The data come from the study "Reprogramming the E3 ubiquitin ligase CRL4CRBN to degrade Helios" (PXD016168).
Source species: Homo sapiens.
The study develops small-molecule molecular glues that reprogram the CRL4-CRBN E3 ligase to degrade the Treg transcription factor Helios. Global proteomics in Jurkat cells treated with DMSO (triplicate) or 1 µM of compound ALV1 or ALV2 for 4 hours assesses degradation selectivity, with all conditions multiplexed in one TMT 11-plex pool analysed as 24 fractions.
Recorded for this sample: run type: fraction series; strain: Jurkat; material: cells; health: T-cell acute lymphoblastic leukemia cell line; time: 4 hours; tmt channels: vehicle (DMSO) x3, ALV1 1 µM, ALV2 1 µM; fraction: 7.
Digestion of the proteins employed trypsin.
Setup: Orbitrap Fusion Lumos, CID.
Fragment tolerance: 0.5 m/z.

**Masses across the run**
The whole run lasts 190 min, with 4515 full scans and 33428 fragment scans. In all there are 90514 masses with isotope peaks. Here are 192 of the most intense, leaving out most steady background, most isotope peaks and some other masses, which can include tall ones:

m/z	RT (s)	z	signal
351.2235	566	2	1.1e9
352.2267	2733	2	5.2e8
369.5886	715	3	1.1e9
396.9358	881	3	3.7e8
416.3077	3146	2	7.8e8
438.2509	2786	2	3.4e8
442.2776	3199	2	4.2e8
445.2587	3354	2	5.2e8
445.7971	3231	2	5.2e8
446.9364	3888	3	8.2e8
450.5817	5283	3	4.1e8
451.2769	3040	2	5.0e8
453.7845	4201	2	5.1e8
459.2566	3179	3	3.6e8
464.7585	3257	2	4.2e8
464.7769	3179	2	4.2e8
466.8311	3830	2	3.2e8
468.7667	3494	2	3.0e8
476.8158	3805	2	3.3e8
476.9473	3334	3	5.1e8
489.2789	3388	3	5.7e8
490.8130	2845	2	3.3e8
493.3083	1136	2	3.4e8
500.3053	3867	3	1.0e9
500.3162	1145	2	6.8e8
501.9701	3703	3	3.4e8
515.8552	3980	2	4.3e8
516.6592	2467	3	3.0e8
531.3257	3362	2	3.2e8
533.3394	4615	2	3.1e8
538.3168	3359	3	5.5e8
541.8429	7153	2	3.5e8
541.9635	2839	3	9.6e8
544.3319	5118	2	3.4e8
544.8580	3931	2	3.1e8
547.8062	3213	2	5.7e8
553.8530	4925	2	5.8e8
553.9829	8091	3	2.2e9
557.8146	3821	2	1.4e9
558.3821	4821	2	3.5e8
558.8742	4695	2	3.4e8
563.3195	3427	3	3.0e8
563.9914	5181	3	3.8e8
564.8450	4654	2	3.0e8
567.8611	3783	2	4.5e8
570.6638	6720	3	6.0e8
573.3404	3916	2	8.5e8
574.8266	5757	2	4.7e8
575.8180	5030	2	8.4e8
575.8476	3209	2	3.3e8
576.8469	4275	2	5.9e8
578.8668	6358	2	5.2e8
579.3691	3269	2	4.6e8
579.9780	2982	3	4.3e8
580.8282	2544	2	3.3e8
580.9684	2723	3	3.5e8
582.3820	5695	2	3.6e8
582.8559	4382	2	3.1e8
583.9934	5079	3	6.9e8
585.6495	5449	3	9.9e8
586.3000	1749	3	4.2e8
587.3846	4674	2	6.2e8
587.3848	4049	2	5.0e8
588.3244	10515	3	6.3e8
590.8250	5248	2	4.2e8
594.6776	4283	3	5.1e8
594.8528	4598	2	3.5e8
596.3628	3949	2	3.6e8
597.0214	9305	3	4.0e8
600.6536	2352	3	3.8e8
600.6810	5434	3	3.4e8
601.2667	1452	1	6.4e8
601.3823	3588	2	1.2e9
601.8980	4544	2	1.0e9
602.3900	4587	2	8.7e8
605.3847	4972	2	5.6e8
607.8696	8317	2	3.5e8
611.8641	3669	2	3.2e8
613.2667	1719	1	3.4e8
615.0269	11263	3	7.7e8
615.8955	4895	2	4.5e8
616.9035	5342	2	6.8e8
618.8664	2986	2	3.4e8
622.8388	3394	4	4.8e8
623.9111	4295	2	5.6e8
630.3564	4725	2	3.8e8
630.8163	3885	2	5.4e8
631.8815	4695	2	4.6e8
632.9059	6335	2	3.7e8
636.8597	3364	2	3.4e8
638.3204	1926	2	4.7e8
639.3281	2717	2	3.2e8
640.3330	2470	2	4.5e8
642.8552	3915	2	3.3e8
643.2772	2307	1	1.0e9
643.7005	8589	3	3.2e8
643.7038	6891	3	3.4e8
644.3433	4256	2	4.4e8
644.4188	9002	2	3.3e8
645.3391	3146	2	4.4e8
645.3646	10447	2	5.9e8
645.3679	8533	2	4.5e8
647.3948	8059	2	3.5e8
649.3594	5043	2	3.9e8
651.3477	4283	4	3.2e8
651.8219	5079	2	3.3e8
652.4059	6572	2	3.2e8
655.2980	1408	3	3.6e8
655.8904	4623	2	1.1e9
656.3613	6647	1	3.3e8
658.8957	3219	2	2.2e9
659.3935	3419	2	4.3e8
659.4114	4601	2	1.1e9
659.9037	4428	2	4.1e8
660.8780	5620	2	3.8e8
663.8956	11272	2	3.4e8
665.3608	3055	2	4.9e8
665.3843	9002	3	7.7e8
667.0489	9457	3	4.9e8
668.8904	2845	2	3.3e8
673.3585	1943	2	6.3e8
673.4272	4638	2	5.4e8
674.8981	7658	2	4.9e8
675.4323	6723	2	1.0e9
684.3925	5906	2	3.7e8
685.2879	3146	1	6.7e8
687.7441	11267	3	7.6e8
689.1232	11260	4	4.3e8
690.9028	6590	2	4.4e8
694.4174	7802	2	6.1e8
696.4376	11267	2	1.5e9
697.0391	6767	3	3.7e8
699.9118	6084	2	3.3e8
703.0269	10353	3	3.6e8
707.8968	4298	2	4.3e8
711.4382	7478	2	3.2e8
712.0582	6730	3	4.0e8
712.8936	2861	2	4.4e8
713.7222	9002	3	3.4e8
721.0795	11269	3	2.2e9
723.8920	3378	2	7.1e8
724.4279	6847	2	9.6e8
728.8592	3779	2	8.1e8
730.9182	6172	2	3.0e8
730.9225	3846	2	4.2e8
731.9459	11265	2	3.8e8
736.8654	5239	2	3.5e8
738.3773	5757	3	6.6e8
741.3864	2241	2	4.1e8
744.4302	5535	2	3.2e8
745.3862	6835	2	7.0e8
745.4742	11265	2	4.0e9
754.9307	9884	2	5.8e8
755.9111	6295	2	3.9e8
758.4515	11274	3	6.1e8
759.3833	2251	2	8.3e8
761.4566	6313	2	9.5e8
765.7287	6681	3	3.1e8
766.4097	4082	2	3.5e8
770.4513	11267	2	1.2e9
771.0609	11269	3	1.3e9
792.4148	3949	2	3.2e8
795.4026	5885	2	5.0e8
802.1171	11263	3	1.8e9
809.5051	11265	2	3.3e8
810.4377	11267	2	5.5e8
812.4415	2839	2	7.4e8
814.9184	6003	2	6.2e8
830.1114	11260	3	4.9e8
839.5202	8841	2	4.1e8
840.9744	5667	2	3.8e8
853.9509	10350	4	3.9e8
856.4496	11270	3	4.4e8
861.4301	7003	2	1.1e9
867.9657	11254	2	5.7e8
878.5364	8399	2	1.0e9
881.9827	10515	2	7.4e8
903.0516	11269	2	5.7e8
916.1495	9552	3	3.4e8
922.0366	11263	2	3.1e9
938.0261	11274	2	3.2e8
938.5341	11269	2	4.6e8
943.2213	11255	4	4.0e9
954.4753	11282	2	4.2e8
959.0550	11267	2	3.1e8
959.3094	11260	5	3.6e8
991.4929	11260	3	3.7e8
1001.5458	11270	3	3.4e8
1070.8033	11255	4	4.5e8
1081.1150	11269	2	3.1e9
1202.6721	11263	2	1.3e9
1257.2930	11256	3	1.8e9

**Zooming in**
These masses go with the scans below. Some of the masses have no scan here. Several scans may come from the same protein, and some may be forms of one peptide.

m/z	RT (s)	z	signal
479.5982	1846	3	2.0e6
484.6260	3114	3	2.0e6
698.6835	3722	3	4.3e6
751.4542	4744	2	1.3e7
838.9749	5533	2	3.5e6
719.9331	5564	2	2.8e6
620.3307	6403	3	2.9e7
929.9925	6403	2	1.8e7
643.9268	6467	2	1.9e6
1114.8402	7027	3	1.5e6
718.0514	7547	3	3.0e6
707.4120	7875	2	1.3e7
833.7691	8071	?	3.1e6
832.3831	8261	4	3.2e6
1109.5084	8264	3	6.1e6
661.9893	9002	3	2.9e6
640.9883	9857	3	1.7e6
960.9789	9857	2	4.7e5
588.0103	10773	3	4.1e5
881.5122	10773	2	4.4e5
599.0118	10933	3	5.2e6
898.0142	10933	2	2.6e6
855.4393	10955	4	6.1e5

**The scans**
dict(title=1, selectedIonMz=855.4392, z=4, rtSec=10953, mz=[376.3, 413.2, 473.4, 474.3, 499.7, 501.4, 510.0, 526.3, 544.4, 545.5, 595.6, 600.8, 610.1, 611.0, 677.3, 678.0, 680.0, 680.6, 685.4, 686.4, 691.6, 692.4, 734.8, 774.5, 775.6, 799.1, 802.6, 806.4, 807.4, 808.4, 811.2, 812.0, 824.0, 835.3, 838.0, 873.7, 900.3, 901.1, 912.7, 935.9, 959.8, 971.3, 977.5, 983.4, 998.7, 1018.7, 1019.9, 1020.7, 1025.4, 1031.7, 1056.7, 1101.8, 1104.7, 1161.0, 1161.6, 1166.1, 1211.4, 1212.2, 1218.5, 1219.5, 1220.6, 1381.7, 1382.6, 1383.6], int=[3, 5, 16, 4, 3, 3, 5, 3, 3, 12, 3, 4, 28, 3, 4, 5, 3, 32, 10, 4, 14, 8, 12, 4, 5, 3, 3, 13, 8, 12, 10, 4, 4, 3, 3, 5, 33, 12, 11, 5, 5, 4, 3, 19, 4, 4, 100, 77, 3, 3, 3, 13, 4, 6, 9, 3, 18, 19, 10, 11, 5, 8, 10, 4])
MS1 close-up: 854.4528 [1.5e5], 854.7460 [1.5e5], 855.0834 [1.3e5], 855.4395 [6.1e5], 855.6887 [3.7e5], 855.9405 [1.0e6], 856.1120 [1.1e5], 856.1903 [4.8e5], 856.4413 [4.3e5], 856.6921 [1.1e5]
Explained peaks:
376.3  y1
685.4  y4
971.3  y13^2+
1019.9  y14^2+
734.8  y15^3+
806.4  b5
1218.5  b9
610.1  b9^2+
1381.7  b10
691.6  b10^2+
811.2  b13^2+
473.4  y2-H2O
900.3  y11^2+ or b15-H2O^2+
686.4  y4 M+1
807.4  b5 M+1
Shortlist:
  (tmt)-MMAENPDAEYPAAPVYSYFK(tmt)PPDK(tmt)	secure
Protein: Probable RNA-binding protein 18 (RBM18, Q96H35)

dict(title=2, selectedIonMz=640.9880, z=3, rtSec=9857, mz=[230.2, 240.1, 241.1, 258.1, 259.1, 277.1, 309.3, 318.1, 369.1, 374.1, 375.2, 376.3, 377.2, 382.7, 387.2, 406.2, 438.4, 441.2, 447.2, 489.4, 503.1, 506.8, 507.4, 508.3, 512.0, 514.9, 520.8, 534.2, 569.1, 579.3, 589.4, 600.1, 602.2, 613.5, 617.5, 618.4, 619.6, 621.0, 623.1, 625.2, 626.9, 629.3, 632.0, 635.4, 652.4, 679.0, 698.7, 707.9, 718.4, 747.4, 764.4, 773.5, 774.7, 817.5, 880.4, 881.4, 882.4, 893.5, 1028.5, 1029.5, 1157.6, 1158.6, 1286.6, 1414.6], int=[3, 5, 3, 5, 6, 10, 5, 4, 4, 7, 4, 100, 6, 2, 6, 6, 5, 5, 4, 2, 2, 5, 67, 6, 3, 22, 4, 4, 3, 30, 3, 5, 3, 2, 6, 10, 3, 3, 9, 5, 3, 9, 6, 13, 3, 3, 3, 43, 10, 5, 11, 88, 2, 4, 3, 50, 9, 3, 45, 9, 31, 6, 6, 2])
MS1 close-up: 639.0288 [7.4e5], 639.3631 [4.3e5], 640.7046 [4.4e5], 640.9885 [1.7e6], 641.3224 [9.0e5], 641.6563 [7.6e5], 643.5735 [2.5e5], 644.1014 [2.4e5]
Explained peaks:
376.3  y1
507.4  y2
635.4  y3
764.4  y4
893.5  y5
447.2  y5^2+
520.8  y6^2+
589.4  b3
718.4  b4
881.4  b5
441.2  b5^2+
1028.5  b6
514.9  b6^2+
1157.6  b7
579.3  b7^2+
1286.6  b8
1414.6  b9
707.9  b9^2+
773.5  b10^2+
489.4  y2-H2O
617.5  y3-H2O
618.4  y3-NH3
747.4  y4-NH3
377.2  y1 M+1
508.3  y2 M+1
619.6  y3-NH3 M+1
882.4  b5 M+1
1029.5  b6 M+1
1158.6  b7 M+1
Shortlist:
  (tmt)-MLDEYFEEQMK(tmt)	secure
Protein: Probable ATP-dependent RNA helicase DDX27 (DDX27, Q96GQ7)

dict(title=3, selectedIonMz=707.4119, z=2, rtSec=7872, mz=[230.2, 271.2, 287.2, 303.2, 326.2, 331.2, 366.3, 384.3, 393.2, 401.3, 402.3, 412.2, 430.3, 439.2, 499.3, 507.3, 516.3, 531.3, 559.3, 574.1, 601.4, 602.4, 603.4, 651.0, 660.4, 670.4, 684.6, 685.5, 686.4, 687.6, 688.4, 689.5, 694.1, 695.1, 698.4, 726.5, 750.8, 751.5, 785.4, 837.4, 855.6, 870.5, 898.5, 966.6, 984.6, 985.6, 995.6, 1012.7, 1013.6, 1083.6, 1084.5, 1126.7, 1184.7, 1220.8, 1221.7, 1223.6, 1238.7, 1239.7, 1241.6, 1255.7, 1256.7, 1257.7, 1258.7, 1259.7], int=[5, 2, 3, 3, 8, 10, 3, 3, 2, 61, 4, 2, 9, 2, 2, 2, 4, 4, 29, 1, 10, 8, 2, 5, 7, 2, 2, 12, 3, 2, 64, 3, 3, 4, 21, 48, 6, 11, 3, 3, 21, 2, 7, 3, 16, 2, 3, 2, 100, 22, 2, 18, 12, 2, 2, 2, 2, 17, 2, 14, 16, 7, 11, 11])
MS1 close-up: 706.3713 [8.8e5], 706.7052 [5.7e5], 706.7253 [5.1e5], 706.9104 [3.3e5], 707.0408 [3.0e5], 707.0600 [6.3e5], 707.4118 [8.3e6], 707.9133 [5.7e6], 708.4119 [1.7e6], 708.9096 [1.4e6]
Explained peaks:
401.3  y3
516.3  y4
726.5  y6
855.6  y7
984.6  y8
1083.6  y9
331.2  b1
430.3  b2
559.3  b3
688.4  b4
785.4  b5
898.5  b6
1013.6  b7
1126.7  b8
1239.7  b9
271.2  y2-NH3
384.3  y3-NH3
499.3  y4-NH3
837.4  y7-H2O
966.6  y8-H2O
670.4  b4-H2O
995.6  b7-H2O
1221.7  b9-H2O
303.2  a1
531.3  a3
660.4  a4
698.4  precursor-H2O^2+
689.5  b4 M+1
1084.5  y9 M+1
Shortlist:
  (tmt)-TVEEPLDLIR	secure
Protein: U6 snRNA-associated Sm-like protein LSm3 (LSM3, P62310)

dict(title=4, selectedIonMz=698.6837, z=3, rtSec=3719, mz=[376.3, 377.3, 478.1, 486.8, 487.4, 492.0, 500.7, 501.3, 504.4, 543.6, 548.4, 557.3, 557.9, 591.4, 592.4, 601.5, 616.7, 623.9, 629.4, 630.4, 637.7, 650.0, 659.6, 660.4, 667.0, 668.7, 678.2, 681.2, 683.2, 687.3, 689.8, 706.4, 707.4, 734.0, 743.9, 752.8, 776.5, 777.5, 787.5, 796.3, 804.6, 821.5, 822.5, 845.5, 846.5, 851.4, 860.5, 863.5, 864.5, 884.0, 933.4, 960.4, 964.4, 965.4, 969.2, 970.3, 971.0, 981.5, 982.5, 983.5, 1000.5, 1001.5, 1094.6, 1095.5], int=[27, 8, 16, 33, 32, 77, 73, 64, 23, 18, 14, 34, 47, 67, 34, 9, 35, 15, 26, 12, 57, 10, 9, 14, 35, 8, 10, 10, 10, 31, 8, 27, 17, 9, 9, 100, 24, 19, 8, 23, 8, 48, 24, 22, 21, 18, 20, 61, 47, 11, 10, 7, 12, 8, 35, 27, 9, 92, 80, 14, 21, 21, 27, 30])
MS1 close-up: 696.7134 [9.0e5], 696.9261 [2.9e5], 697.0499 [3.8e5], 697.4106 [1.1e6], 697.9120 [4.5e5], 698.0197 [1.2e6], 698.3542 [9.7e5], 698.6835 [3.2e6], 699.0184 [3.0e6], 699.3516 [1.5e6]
Explained peaks:
376.3  y1
504.4  y2
591.4  y3
706.4  y4
821.5  y5
981.5  y6
1094.6  y7
616.7  y8^2+
629.4  b4
776.5  b5
863.5  b6
1000.5  b7
500.7  b7^2+
557.3  b8^2+
637.7  b9^2+
752.8  b11^2+
964.4  y6-NH3
845.5  b6-H2O
377.3  y1 M+1
592.4  y3 M+1
630.4  b4 M+1
822.5  y5 M+1
965.4  y6-NH3 M+1
Shortlist:
  (tmt)-VGNEFSHLC(cam)DDSQK(tmt)	secure
Protein: E3 ubiquitin-protein ligase Arkadia (RNF111, Q6ZNA4)

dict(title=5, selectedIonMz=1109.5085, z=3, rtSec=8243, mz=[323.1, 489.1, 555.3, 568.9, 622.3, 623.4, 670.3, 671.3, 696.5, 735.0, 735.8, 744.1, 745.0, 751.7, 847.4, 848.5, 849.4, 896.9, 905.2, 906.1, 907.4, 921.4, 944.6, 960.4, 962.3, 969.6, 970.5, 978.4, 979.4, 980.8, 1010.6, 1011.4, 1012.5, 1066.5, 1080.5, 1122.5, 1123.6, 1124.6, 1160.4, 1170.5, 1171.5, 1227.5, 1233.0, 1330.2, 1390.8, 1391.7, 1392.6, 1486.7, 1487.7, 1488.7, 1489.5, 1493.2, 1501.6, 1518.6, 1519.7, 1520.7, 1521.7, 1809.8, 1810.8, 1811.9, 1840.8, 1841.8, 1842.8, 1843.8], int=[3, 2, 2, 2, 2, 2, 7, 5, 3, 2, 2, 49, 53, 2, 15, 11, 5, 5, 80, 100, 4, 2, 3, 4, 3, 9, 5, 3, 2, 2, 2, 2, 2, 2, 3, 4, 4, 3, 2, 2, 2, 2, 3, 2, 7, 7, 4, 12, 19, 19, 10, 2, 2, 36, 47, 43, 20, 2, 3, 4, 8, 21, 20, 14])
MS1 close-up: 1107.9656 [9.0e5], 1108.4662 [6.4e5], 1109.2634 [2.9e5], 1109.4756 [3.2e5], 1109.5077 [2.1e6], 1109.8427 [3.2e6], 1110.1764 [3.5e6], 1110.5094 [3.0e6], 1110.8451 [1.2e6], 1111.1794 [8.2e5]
Explained peaks:
489.1  y4
847.4  y8
978.4  y9
1486.7  y15
744.1  y15^2+
905.2  y19^2+
555.3  b3
670.3  b4
1010.6  b7
1170.5  b8
1227.5  b9
1390.8  b10
1518.6  b11
1840.8  b15
969.6  b16^2+
735.0  y15-H2O^2+
1391.7  b10 M+1
Shortlist:
  (tmt)-DPLDPNEC(cam)GYQPPGAPPGLGSMPSSSC(cam)GPR	probable
Protein: Ribonuclease P protein subunit p25-like protein (RPP25L, Q8N5L8)

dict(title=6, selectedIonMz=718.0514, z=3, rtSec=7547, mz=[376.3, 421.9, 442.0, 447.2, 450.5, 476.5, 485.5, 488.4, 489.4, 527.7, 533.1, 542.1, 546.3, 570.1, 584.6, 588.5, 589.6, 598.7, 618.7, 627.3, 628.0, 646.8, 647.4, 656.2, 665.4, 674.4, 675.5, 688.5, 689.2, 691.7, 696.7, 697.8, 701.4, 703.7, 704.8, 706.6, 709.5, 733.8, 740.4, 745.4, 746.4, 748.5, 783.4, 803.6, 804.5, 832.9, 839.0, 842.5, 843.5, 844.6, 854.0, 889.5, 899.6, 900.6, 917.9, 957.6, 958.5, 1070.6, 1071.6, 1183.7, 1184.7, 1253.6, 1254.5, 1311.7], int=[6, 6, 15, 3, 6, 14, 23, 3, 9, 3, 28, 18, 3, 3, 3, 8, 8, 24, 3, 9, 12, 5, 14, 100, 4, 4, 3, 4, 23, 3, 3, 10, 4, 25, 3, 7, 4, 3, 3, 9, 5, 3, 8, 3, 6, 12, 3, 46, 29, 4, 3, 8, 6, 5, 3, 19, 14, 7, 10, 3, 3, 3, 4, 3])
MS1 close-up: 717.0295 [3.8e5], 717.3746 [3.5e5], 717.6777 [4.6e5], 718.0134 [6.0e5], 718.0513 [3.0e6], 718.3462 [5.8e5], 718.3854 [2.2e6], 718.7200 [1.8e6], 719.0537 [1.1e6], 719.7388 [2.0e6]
Explained peaks:
447.2  y4
546.3  y5
674.4  y6
842.5  y8
421.9  y8^2+
957.6  y9
1070.6  y10
1183.7  y11
442.0  b5^2+
485.5  b6^2+
542.1  b7^2+
598.7  b8^2+
656.2  b9^2+
588.5  a3
745.4  y7 or b4
843.5  y8 M+1
958.5  y9 M+1
1184.7  y11 M+1
Shortlist:
  (tmt)-SIWEHSLLDPAQVQSGR	secure
Protein: ARF GTPase-activating protein GIT1 (GIT1, Q9Y2X7)

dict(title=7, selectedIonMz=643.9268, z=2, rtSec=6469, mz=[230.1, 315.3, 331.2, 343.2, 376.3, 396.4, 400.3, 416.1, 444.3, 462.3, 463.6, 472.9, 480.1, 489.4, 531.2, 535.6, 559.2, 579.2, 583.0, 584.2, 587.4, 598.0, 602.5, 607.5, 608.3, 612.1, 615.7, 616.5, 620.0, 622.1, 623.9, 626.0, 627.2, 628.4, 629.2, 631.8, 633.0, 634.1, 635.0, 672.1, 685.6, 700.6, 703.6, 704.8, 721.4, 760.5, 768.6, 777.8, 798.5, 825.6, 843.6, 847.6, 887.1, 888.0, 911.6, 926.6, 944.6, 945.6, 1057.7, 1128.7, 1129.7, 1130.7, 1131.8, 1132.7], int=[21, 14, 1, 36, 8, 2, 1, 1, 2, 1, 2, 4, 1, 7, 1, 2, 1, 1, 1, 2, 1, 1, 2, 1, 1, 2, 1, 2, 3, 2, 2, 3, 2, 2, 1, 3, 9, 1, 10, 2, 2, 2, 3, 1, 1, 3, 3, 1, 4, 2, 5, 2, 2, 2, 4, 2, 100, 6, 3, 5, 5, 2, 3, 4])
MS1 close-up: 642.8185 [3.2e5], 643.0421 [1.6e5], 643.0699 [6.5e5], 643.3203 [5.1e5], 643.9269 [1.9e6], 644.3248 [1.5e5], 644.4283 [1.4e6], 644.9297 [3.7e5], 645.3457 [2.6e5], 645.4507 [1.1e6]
Explained peaks:
376.3  y1
489.4  y2
602.5  y3
703.6  y4
760.5  y5
944.6  y7
472.9  y7^2+
343.2  b1
798.5  b6
911.6  b7
926.6  y7-H2O
315.3  a1
635.0  precursor-H2O^2+
704.8  y4 M+1
945.6  y7 M+1
Shortlist:
  (tmt)-IPSGTILK(tmt)	secure
Protein: Acyl-CoA dehydrogenase family member 10 (ACAD10, Q6JQN1)

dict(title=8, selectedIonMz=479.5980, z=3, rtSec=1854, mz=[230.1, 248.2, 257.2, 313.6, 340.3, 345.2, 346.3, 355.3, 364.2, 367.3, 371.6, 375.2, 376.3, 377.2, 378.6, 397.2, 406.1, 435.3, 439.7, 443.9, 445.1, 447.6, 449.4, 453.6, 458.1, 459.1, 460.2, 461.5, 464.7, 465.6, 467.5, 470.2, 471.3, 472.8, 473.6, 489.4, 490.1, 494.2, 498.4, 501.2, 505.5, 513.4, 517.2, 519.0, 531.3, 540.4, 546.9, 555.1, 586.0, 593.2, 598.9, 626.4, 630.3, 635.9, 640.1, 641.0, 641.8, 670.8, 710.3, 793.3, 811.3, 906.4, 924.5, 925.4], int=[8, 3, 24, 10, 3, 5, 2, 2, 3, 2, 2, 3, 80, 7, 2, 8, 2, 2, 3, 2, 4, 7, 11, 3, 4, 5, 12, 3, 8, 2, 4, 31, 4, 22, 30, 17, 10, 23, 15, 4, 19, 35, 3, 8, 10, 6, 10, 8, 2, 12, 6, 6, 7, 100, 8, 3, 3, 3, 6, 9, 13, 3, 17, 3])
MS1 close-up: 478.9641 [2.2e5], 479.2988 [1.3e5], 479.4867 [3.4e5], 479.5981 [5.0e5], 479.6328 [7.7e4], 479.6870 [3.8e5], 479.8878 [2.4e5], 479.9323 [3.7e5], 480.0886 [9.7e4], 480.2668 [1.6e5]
Explained peaks:
376.3  y1
513.4  y2
257.2  y2^2+
626.4  y3
313.6  y3^2+
364.2  y4^2+
489.4  y6^2+
546.9  y7^2+
345.2  b1
460.2  b2
710.3  b4
811.3  b5
924.5  b6
531.3  b7^2+
793.3  b5-H2O
397.2  b5-H2O^2+
473.6  precursor-H2O^3+
377.2  y1 M+1
925.4  b6 M+1
Shortlist:
  (tmt)-N(deam)DSYTLHK(tmt)	secure
Protein: 26S proteasome regulatory subunit 8 (PSMC5, P62195)

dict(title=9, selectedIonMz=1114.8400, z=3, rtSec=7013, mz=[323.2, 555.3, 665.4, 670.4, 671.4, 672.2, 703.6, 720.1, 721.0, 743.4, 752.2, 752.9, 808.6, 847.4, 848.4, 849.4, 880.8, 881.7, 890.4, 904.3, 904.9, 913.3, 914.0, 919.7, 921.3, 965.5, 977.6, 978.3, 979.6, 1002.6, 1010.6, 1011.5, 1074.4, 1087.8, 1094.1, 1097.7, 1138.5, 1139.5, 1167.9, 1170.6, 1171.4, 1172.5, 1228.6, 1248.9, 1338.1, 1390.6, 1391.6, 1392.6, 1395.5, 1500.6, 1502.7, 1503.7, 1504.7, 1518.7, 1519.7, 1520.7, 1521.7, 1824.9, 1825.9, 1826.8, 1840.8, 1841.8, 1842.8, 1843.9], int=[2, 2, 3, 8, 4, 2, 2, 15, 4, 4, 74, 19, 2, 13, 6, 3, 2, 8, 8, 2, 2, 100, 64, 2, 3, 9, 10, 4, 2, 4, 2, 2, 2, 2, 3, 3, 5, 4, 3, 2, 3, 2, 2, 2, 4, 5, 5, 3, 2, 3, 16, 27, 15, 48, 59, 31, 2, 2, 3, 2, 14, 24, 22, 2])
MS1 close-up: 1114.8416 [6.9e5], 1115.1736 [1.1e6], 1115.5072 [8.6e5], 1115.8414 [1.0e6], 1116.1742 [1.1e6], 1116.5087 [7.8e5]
Against scan 5, this peptide measures about 15.99 Da heavier. The peaks in common include scan 5's b3, b4, b7, b8, b10, b11, b15 and y8. Moved by the same mass, divided by the ion's charge: that scan's y15 to 1502.7, y15^2+ to 752.2, y19^2+ to 913.3.
Explained peaks:
847.4  y8
1138.5  y11
1502.7  y15
752.2  y15^2+
1824.9  y19
913.3  y19^2+
555.3  b3
670.4  b4
881.7  b6
1010.6  b7
1170.6  b8
1390.6  b10
1518.7  b11
1840.8  b15
1094.1  b19-H2O^2+
671.4  b4 M+1
848.4  y8 M+1
1139.5  y11 M+1
1825.9  y19 M+1
Shortlist:
  (tmt)-DPLDPNEC(cam)GYQPPGAPPGLGSM(ox)PSSSC(cam)GPR	probable
Protein: Ribonuclease P protein subunit p25-like protein (RPP25L, Q8N5L8)

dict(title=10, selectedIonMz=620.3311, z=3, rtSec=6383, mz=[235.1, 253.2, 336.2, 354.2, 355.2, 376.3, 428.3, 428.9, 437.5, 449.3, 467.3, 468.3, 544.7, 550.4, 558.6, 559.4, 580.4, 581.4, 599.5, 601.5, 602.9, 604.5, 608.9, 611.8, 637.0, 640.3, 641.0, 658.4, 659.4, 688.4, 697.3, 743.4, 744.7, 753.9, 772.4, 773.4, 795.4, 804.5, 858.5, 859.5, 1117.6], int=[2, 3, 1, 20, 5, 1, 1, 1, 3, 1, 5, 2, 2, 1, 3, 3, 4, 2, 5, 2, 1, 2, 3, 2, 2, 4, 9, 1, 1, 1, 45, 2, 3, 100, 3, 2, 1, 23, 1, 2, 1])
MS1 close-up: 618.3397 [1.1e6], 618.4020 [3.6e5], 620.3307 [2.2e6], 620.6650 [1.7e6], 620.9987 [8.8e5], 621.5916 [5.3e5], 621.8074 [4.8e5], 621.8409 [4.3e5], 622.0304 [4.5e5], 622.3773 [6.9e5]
Explained peaks:
253.2  y2
354.2  y3
467.3  y4
580.4  y5
743.4  y6
858.5  y7
772.4  b5
640.3  b9^2+
697.3  b10^2+
355.2  y3 M+1
468.3  y4 M+1
Shortlist:
  (tmt)-QAETLTQDYIITPH	secure
Protein: WD repeat-containing protein 70 (WDR70, Q9NW82)

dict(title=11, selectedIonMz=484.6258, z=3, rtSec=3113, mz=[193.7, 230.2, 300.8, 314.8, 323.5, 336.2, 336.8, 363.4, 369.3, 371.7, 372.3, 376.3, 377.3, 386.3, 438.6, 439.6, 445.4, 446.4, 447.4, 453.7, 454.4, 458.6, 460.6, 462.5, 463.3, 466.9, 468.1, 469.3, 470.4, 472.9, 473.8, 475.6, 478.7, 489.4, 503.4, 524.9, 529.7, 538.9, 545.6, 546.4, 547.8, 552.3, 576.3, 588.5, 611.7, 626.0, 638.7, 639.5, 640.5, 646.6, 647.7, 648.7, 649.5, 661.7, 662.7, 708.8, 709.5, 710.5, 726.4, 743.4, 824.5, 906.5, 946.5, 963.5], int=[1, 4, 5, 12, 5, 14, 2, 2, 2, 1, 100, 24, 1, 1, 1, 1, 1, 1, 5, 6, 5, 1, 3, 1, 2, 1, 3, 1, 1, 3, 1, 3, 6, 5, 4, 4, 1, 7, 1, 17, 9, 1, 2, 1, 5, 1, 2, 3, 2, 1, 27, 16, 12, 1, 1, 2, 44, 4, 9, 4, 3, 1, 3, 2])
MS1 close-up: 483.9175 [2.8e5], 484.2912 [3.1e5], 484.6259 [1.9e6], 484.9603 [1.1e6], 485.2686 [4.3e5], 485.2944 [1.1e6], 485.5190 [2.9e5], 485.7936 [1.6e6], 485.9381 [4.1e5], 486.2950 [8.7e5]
Explained peaks:
376.3  y1
489.4  y2
546.4  y3
709.5  y4
824.5  y5
314.8  b3^2+
743.4  b4
372.3  b4^2+
906.5  b5
453.7  b5^2+
538.9  b7^2+
524.9  y7-H2O^2+
726.4  b4-NH3
946.5  b6-NH3
377.3  y1 M+1
710.5  y4 M+1
Shortlist:
  (tmt)-RIEDYGLK(tmt)	secure
Protein: Pseudouridylate synthase 7 homolog (PUS7, Q96PZ0)

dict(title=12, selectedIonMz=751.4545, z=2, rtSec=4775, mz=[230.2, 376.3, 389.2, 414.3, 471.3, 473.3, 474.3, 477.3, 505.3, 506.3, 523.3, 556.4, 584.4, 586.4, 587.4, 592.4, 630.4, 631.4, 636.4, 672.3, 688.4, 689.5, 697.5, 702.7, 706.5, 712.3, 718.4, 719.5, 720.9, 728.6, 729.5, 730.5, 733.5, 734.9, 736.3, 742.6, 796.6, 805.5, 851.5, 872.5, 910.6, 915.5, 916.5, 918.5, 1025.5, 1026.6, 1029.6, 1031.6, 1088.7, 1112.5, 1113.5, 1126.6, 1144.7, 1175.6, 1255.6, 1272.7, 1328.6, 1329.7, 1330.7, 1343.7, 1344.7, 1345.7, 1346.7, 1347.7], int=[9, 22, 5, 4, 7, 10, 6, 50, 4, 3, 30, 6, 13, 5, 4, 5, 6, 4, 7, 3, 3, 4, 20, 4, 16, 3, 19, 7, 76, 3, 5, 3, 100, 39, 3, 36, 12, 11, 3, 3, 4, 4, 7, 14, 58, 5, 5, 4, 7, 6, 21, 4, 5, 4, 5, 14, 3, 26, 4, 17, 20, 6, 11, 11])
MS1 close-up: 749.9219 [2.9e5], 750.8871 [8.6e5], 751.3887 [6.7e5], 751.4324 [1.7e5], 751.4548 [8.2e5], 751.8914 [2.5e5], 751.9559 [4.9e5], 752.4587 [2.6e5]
Explained peaks:
376.3  y1
477.3  y2
592.4  y3
706.5  y4
805.5  y5
918.5  y6
1031.6  y7
1088.7  y8
414.3  b2
471.3  b3
584.4  b4
697.5  b5
796.6  b6
910.6  b7
1025.5  b8
1126.6  b9
688.4  y4-H2O
689.5  y4-NH3
556.4  a4
742.6  precursor-H2O^2+
1026.6  b8 M+1
Shortlist:
  (tmt)-PSGILVNDTK(tmt)	secure
Protein: Zinc finger CCHC domain-containing protein 8 (ZCCHC8, Q6NZY4)

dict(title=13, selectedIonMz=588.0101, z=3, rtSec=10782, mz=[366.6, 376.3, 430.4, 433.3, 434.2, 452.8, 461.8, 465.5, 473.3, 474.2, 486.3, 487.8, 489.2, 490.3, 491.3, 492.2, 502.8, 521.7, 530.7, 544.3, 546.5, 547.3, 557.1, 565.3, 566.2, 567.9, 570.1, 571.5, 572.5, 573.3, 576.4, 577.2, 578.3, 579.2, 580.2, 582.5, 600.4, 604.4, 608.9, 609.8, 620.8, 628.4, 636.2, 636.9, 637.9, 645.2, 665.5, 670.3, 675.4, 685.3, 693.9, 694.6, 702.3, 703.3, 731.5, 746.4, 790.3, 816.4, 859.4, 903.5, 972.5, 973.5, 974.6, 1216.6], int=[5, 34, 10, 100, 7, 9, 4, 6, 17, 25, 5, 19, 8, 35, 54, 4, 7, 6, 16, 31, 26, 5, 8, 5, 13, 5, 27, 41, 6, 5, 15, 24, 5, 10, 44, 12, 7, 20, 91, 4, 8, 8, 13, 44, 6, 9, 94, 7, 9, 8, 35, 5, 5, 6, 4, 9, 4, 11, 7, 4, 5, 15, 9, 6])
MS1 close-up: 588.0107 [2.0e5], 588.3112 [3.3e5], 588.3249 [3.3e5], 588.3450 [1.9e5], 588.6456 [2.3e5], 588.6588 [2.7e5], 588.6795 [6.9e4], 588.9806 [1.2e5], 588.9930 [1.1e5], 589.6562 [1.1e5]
Explained peaks:
376.3  y1
433.3  y2
546.5  y3
675.4  y4
731.5  b4
487.8  b6^2+
544.3  b7^2+
1216.6  b8
608.9  b8^2+
665.5  b9^2+
693.9  b10^2+
434.2  y2 M+1
547.3  y3 M+1
Shortlist:
  (tmt)-TTWINELELGK(tmt)	secure
Protein: Fanconi anemia group J protein (BRIP1, Q9BX63)

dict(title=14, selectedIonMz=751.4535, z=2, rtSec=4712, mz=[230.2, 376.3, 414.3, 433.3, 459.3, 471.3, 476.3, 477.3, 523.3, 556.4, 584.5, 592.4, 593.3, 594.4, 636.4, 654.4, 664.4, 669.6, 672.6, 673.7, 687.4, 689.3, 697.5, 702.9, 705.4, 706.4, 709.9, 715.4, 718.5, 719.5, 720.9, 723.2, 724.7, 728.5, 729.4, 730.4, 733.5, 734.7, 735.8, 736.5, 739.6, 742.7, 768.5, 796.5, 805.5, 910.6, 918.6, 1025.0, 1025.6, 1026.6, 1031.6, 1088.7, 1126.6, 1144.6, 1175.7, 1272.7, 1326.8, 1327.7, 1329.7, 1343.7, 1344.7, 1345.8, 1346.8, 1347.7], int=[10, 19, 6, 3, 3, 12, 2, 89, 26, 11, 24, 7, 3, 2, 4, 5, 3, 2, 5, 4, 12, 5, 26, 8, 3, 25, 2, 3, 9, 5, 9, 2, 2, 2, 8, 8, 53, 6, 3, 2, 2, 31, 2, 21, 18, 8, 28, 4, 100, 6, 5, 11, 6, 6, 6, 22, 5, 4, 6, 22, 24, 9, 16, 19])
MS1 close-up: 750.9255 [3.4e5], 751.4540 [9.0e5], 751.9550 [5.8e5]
Same precursor as scan 12. The peaks in common include that scan's y1, y2, y3, y4, y5, y6, y7 and y8.
Explained peaks:
376.3  y1
477.3  y2
592.4  y3
706.4  y4
805.5  y5
918.6  y6
1031.6  y7
1088.7  y8
1175.7  y9
414.3  b2
471.3  b3
584.5  b4
697.5  b5
796.5  b6
910.6  b7
1025.6  b8
1126.6  b9
459.3  y2-H2O
689.3  y4-NH3
556.4  a4
768.5  a6
742.7  precursor-H2O^2+
593.3  y3 M+1
1026.6  b8 M+1
Shortlist:
  (tmt)-PSGILVNDTK(tmt)	secure
Protein: Zinc finger CCHC domain-containing protein 8 (ZCCHC8, Q6NZY4)

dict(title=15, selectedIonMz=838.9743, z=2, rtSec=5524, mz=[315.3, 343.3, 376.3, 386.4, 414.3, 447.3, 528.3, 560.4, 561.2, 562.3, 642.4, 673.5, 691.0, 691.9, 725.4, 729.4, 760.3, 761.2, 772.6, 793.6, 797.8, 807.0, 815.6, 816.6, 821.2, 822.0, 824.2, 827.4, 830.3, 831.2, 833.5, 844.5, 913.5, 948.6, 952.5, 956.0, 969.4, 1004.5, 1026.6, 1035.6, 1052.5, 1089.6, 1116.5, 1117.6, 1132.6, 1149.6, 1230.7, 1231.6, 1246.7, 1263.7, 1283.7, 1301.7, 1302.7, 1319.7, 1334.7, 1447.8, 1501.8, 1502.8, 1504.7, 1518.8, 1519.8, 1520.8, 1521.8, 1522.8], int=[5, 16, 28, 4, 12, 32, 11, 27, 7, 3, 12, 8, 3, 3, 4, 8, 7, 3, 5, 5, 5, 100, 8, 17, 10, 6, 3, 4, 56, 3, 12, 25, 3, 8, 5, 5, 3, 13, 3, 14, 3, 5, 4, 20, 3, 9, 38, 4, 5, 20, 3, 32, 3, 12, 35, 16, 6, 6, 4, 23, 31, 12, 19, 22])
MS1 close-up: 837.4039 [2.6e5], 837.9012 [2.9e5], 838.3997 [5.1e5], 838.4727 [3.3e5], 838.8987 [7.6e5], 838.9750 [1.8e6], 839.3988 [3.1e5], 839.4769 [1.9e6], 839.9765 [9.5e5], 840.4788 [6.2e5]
Explained peaks:
376.3  y1
447.3  y2
560.4  y3
673.5  y4
833.5  y5
948.6  y6
1035.6  y7
1149.6  y8
1263.7  y9
1334.7  y10
343.3  b1
414.3  b2
528.3  b3
642.4  b4
729.4  b5
844.5  b6
1004.5  b7
1117.6  b8
1230.7  b9
1301.7  b10
815.6  y5-H2O
816.6  y5-NH3
1132.6  y8-NH3
1246.7  y9-NH3
827.4  b6-NH3
1283.7  b10-H2O
315.3  a1
386.4  a2
1089.6  a8
830.3  precursor-H2O^2+
561.2  y3 M+1
1231.6  b9 M+1
1302.7  b10 M+1
Shortlist:
  (tmt)-LANNSDC(cam)ILAK(tmt)	secure
Protein: Fanconi anemia group J protein (BRIP1, Q9BX63)

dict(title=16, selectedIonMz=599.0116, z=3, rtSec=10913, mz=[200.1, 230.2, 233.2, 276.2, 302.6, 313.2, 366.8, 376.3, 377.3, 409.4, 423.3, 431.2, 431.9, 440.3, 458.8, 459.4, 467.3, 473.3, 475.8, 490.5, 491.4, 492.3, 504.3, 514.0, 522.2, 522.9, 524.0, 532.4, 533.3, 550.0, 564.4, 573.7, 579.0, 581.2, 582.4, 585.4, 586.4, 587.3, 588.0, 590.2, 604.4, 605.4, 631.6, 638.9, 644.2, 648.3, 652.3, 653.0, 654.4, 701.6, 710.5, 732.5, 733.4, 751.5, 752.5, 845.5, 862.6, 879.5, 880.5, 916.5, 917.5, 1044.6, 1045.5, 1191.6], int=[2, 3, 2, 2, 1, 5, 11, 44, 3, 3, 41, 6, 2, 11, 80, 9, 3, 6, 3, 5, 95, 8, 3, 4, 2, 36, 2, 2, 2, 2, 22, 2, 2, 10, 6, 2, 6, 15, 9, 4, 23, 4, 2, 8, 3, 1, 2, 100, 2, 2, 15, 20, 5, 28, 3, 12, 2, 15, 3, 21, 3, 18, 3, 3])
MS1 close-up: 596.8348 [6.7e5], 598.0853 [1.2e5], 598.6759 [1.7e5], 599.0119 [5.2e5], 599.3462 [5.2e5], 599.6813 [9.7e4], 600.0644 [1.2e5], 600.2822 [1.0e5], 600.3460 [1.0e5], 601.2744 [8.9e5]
Explained peaks:
376.3  y1
491.4  y2
604.4  y3
751.5  y4
879.5  y5
475.8  y6^2+
532.4  y7^2+
585.4  b4
732.5  b5
366.8  b5^2+
845.5  b6
423.3  b6^2+
916.5  b7
458.8  b7^2+
1044.6  b8
522.9  b8^2+
1191.6  b9
653.0  b10^2+
710.5  b11^2+
473.3  y2-H2O
586.4  y3-H2O
862.6  y5-NH3
514.0  b8-H2O^2+
440.3  b2-NH3 or y5^2+
587.3  b9-H2O^2+ or y3-NH3
377.3  y1 M+1
492.3  y2 M+1
605.4  y3 M+1
752.5  y4 M+1
880.5  y5 M+1
917.5  b7 M+1
1045.5  b8 M+1
Shortlist:
  (tmt)-INAGM(ox)LAQFIDK(tmt)	secure
Protein: Replication protein A 14 kDa subunit (RPA3, P35244)

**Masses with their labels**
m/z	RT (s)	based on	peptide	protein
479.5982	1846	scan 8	(tmt)-N(deam)DSYTLHK(tmt)	PSMC5
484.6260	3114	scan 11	(tmt)-RIEDYGLK(tmt)	PUS7
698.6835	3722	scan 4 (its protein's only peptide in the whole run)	(tmt)-VGNEFSHLC(cam)DDSQK(tmt)	RNF111 (rests on one peptide)
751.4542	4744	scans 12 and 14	(tmt)-PSGILVNDTK(tmt)	ZCCHC8
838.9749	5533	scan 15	(tmt)-LANNSDC(cam)ILAK(tmt)	BRIP1
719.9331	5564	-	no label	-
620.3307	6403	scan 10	(tmt)-QAETLTQDYIITPH	WDR70
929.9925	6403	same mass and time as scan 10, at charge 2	(tmt)-QAETLTQDYIITPH	WDR70
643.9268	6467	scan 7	(tmt)-IPSGTILK(tmt)	ACAD10
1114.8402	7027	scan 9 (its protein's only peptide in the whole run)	(tmt)-DPLDPNEC(cam)GYQPPGAPPGLGSM(ox)PSSSC(cam)GPR	RPP25L (rests on one peptide)
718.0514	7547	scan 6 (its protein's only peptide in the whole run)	(tmt)-SIWEHSLLDPAQVQSGR	GIT1 (rests on one peptide)
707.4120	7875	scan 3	(tmt)-TVEEPLDLIR	LSM3
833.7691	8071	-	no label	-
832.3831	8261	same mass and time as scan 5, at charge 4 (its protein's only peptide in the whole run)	(tmt)-DPLDPNEC(cam)GYQPPGAPPGLGSMPSSSC(cam)GPR	RPP25L (rests on one peptide)
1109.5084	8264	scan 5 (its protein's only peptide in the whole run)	(tmt)-DPLDPNEC(cam)GYQPPGAPPGLGSMPSSSC(cam)GPR	RPP25L (rests on one peptide)
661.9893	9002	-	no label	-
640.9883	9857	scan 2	(tmt)-MLDEYFEEQMK(tmt)	DDX27
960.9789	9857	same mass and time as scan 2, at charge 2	(tmt)-MLDEYFEEQMK(tmt)	DDX27
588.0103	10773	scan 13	(tmt)-TTWINELELGK(tmt)	BRIP1
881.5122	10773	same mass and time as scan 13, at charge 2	(tmt)-TTWINELELGK(tmt)	BRIP1
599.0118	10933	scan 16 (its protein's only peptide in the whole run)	(tmt)-INAGM(ox)LAQFIDK(tmt)	RPA3 (rests on one peptide)
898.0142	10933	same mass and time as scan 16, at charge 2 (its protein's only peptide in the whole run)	(tmt)-INAGM(ox)LAQFIDK(tmt)	RPA3 (rests on one peptide)
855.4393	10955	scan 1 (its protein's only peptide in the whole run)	(tmt)-MMAENPDAEYPAAPVYSYFK(tmt)PPDK(tmt)	RBM18 (rests on one peptide)

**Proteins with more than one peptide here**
- Scans 13 and 15: 2 peptides of Fanconi anemia group J protein (BRIP1, Q9BX63). These scans cover residues 1158-1168 and 1215-1225 of its 1249 residues.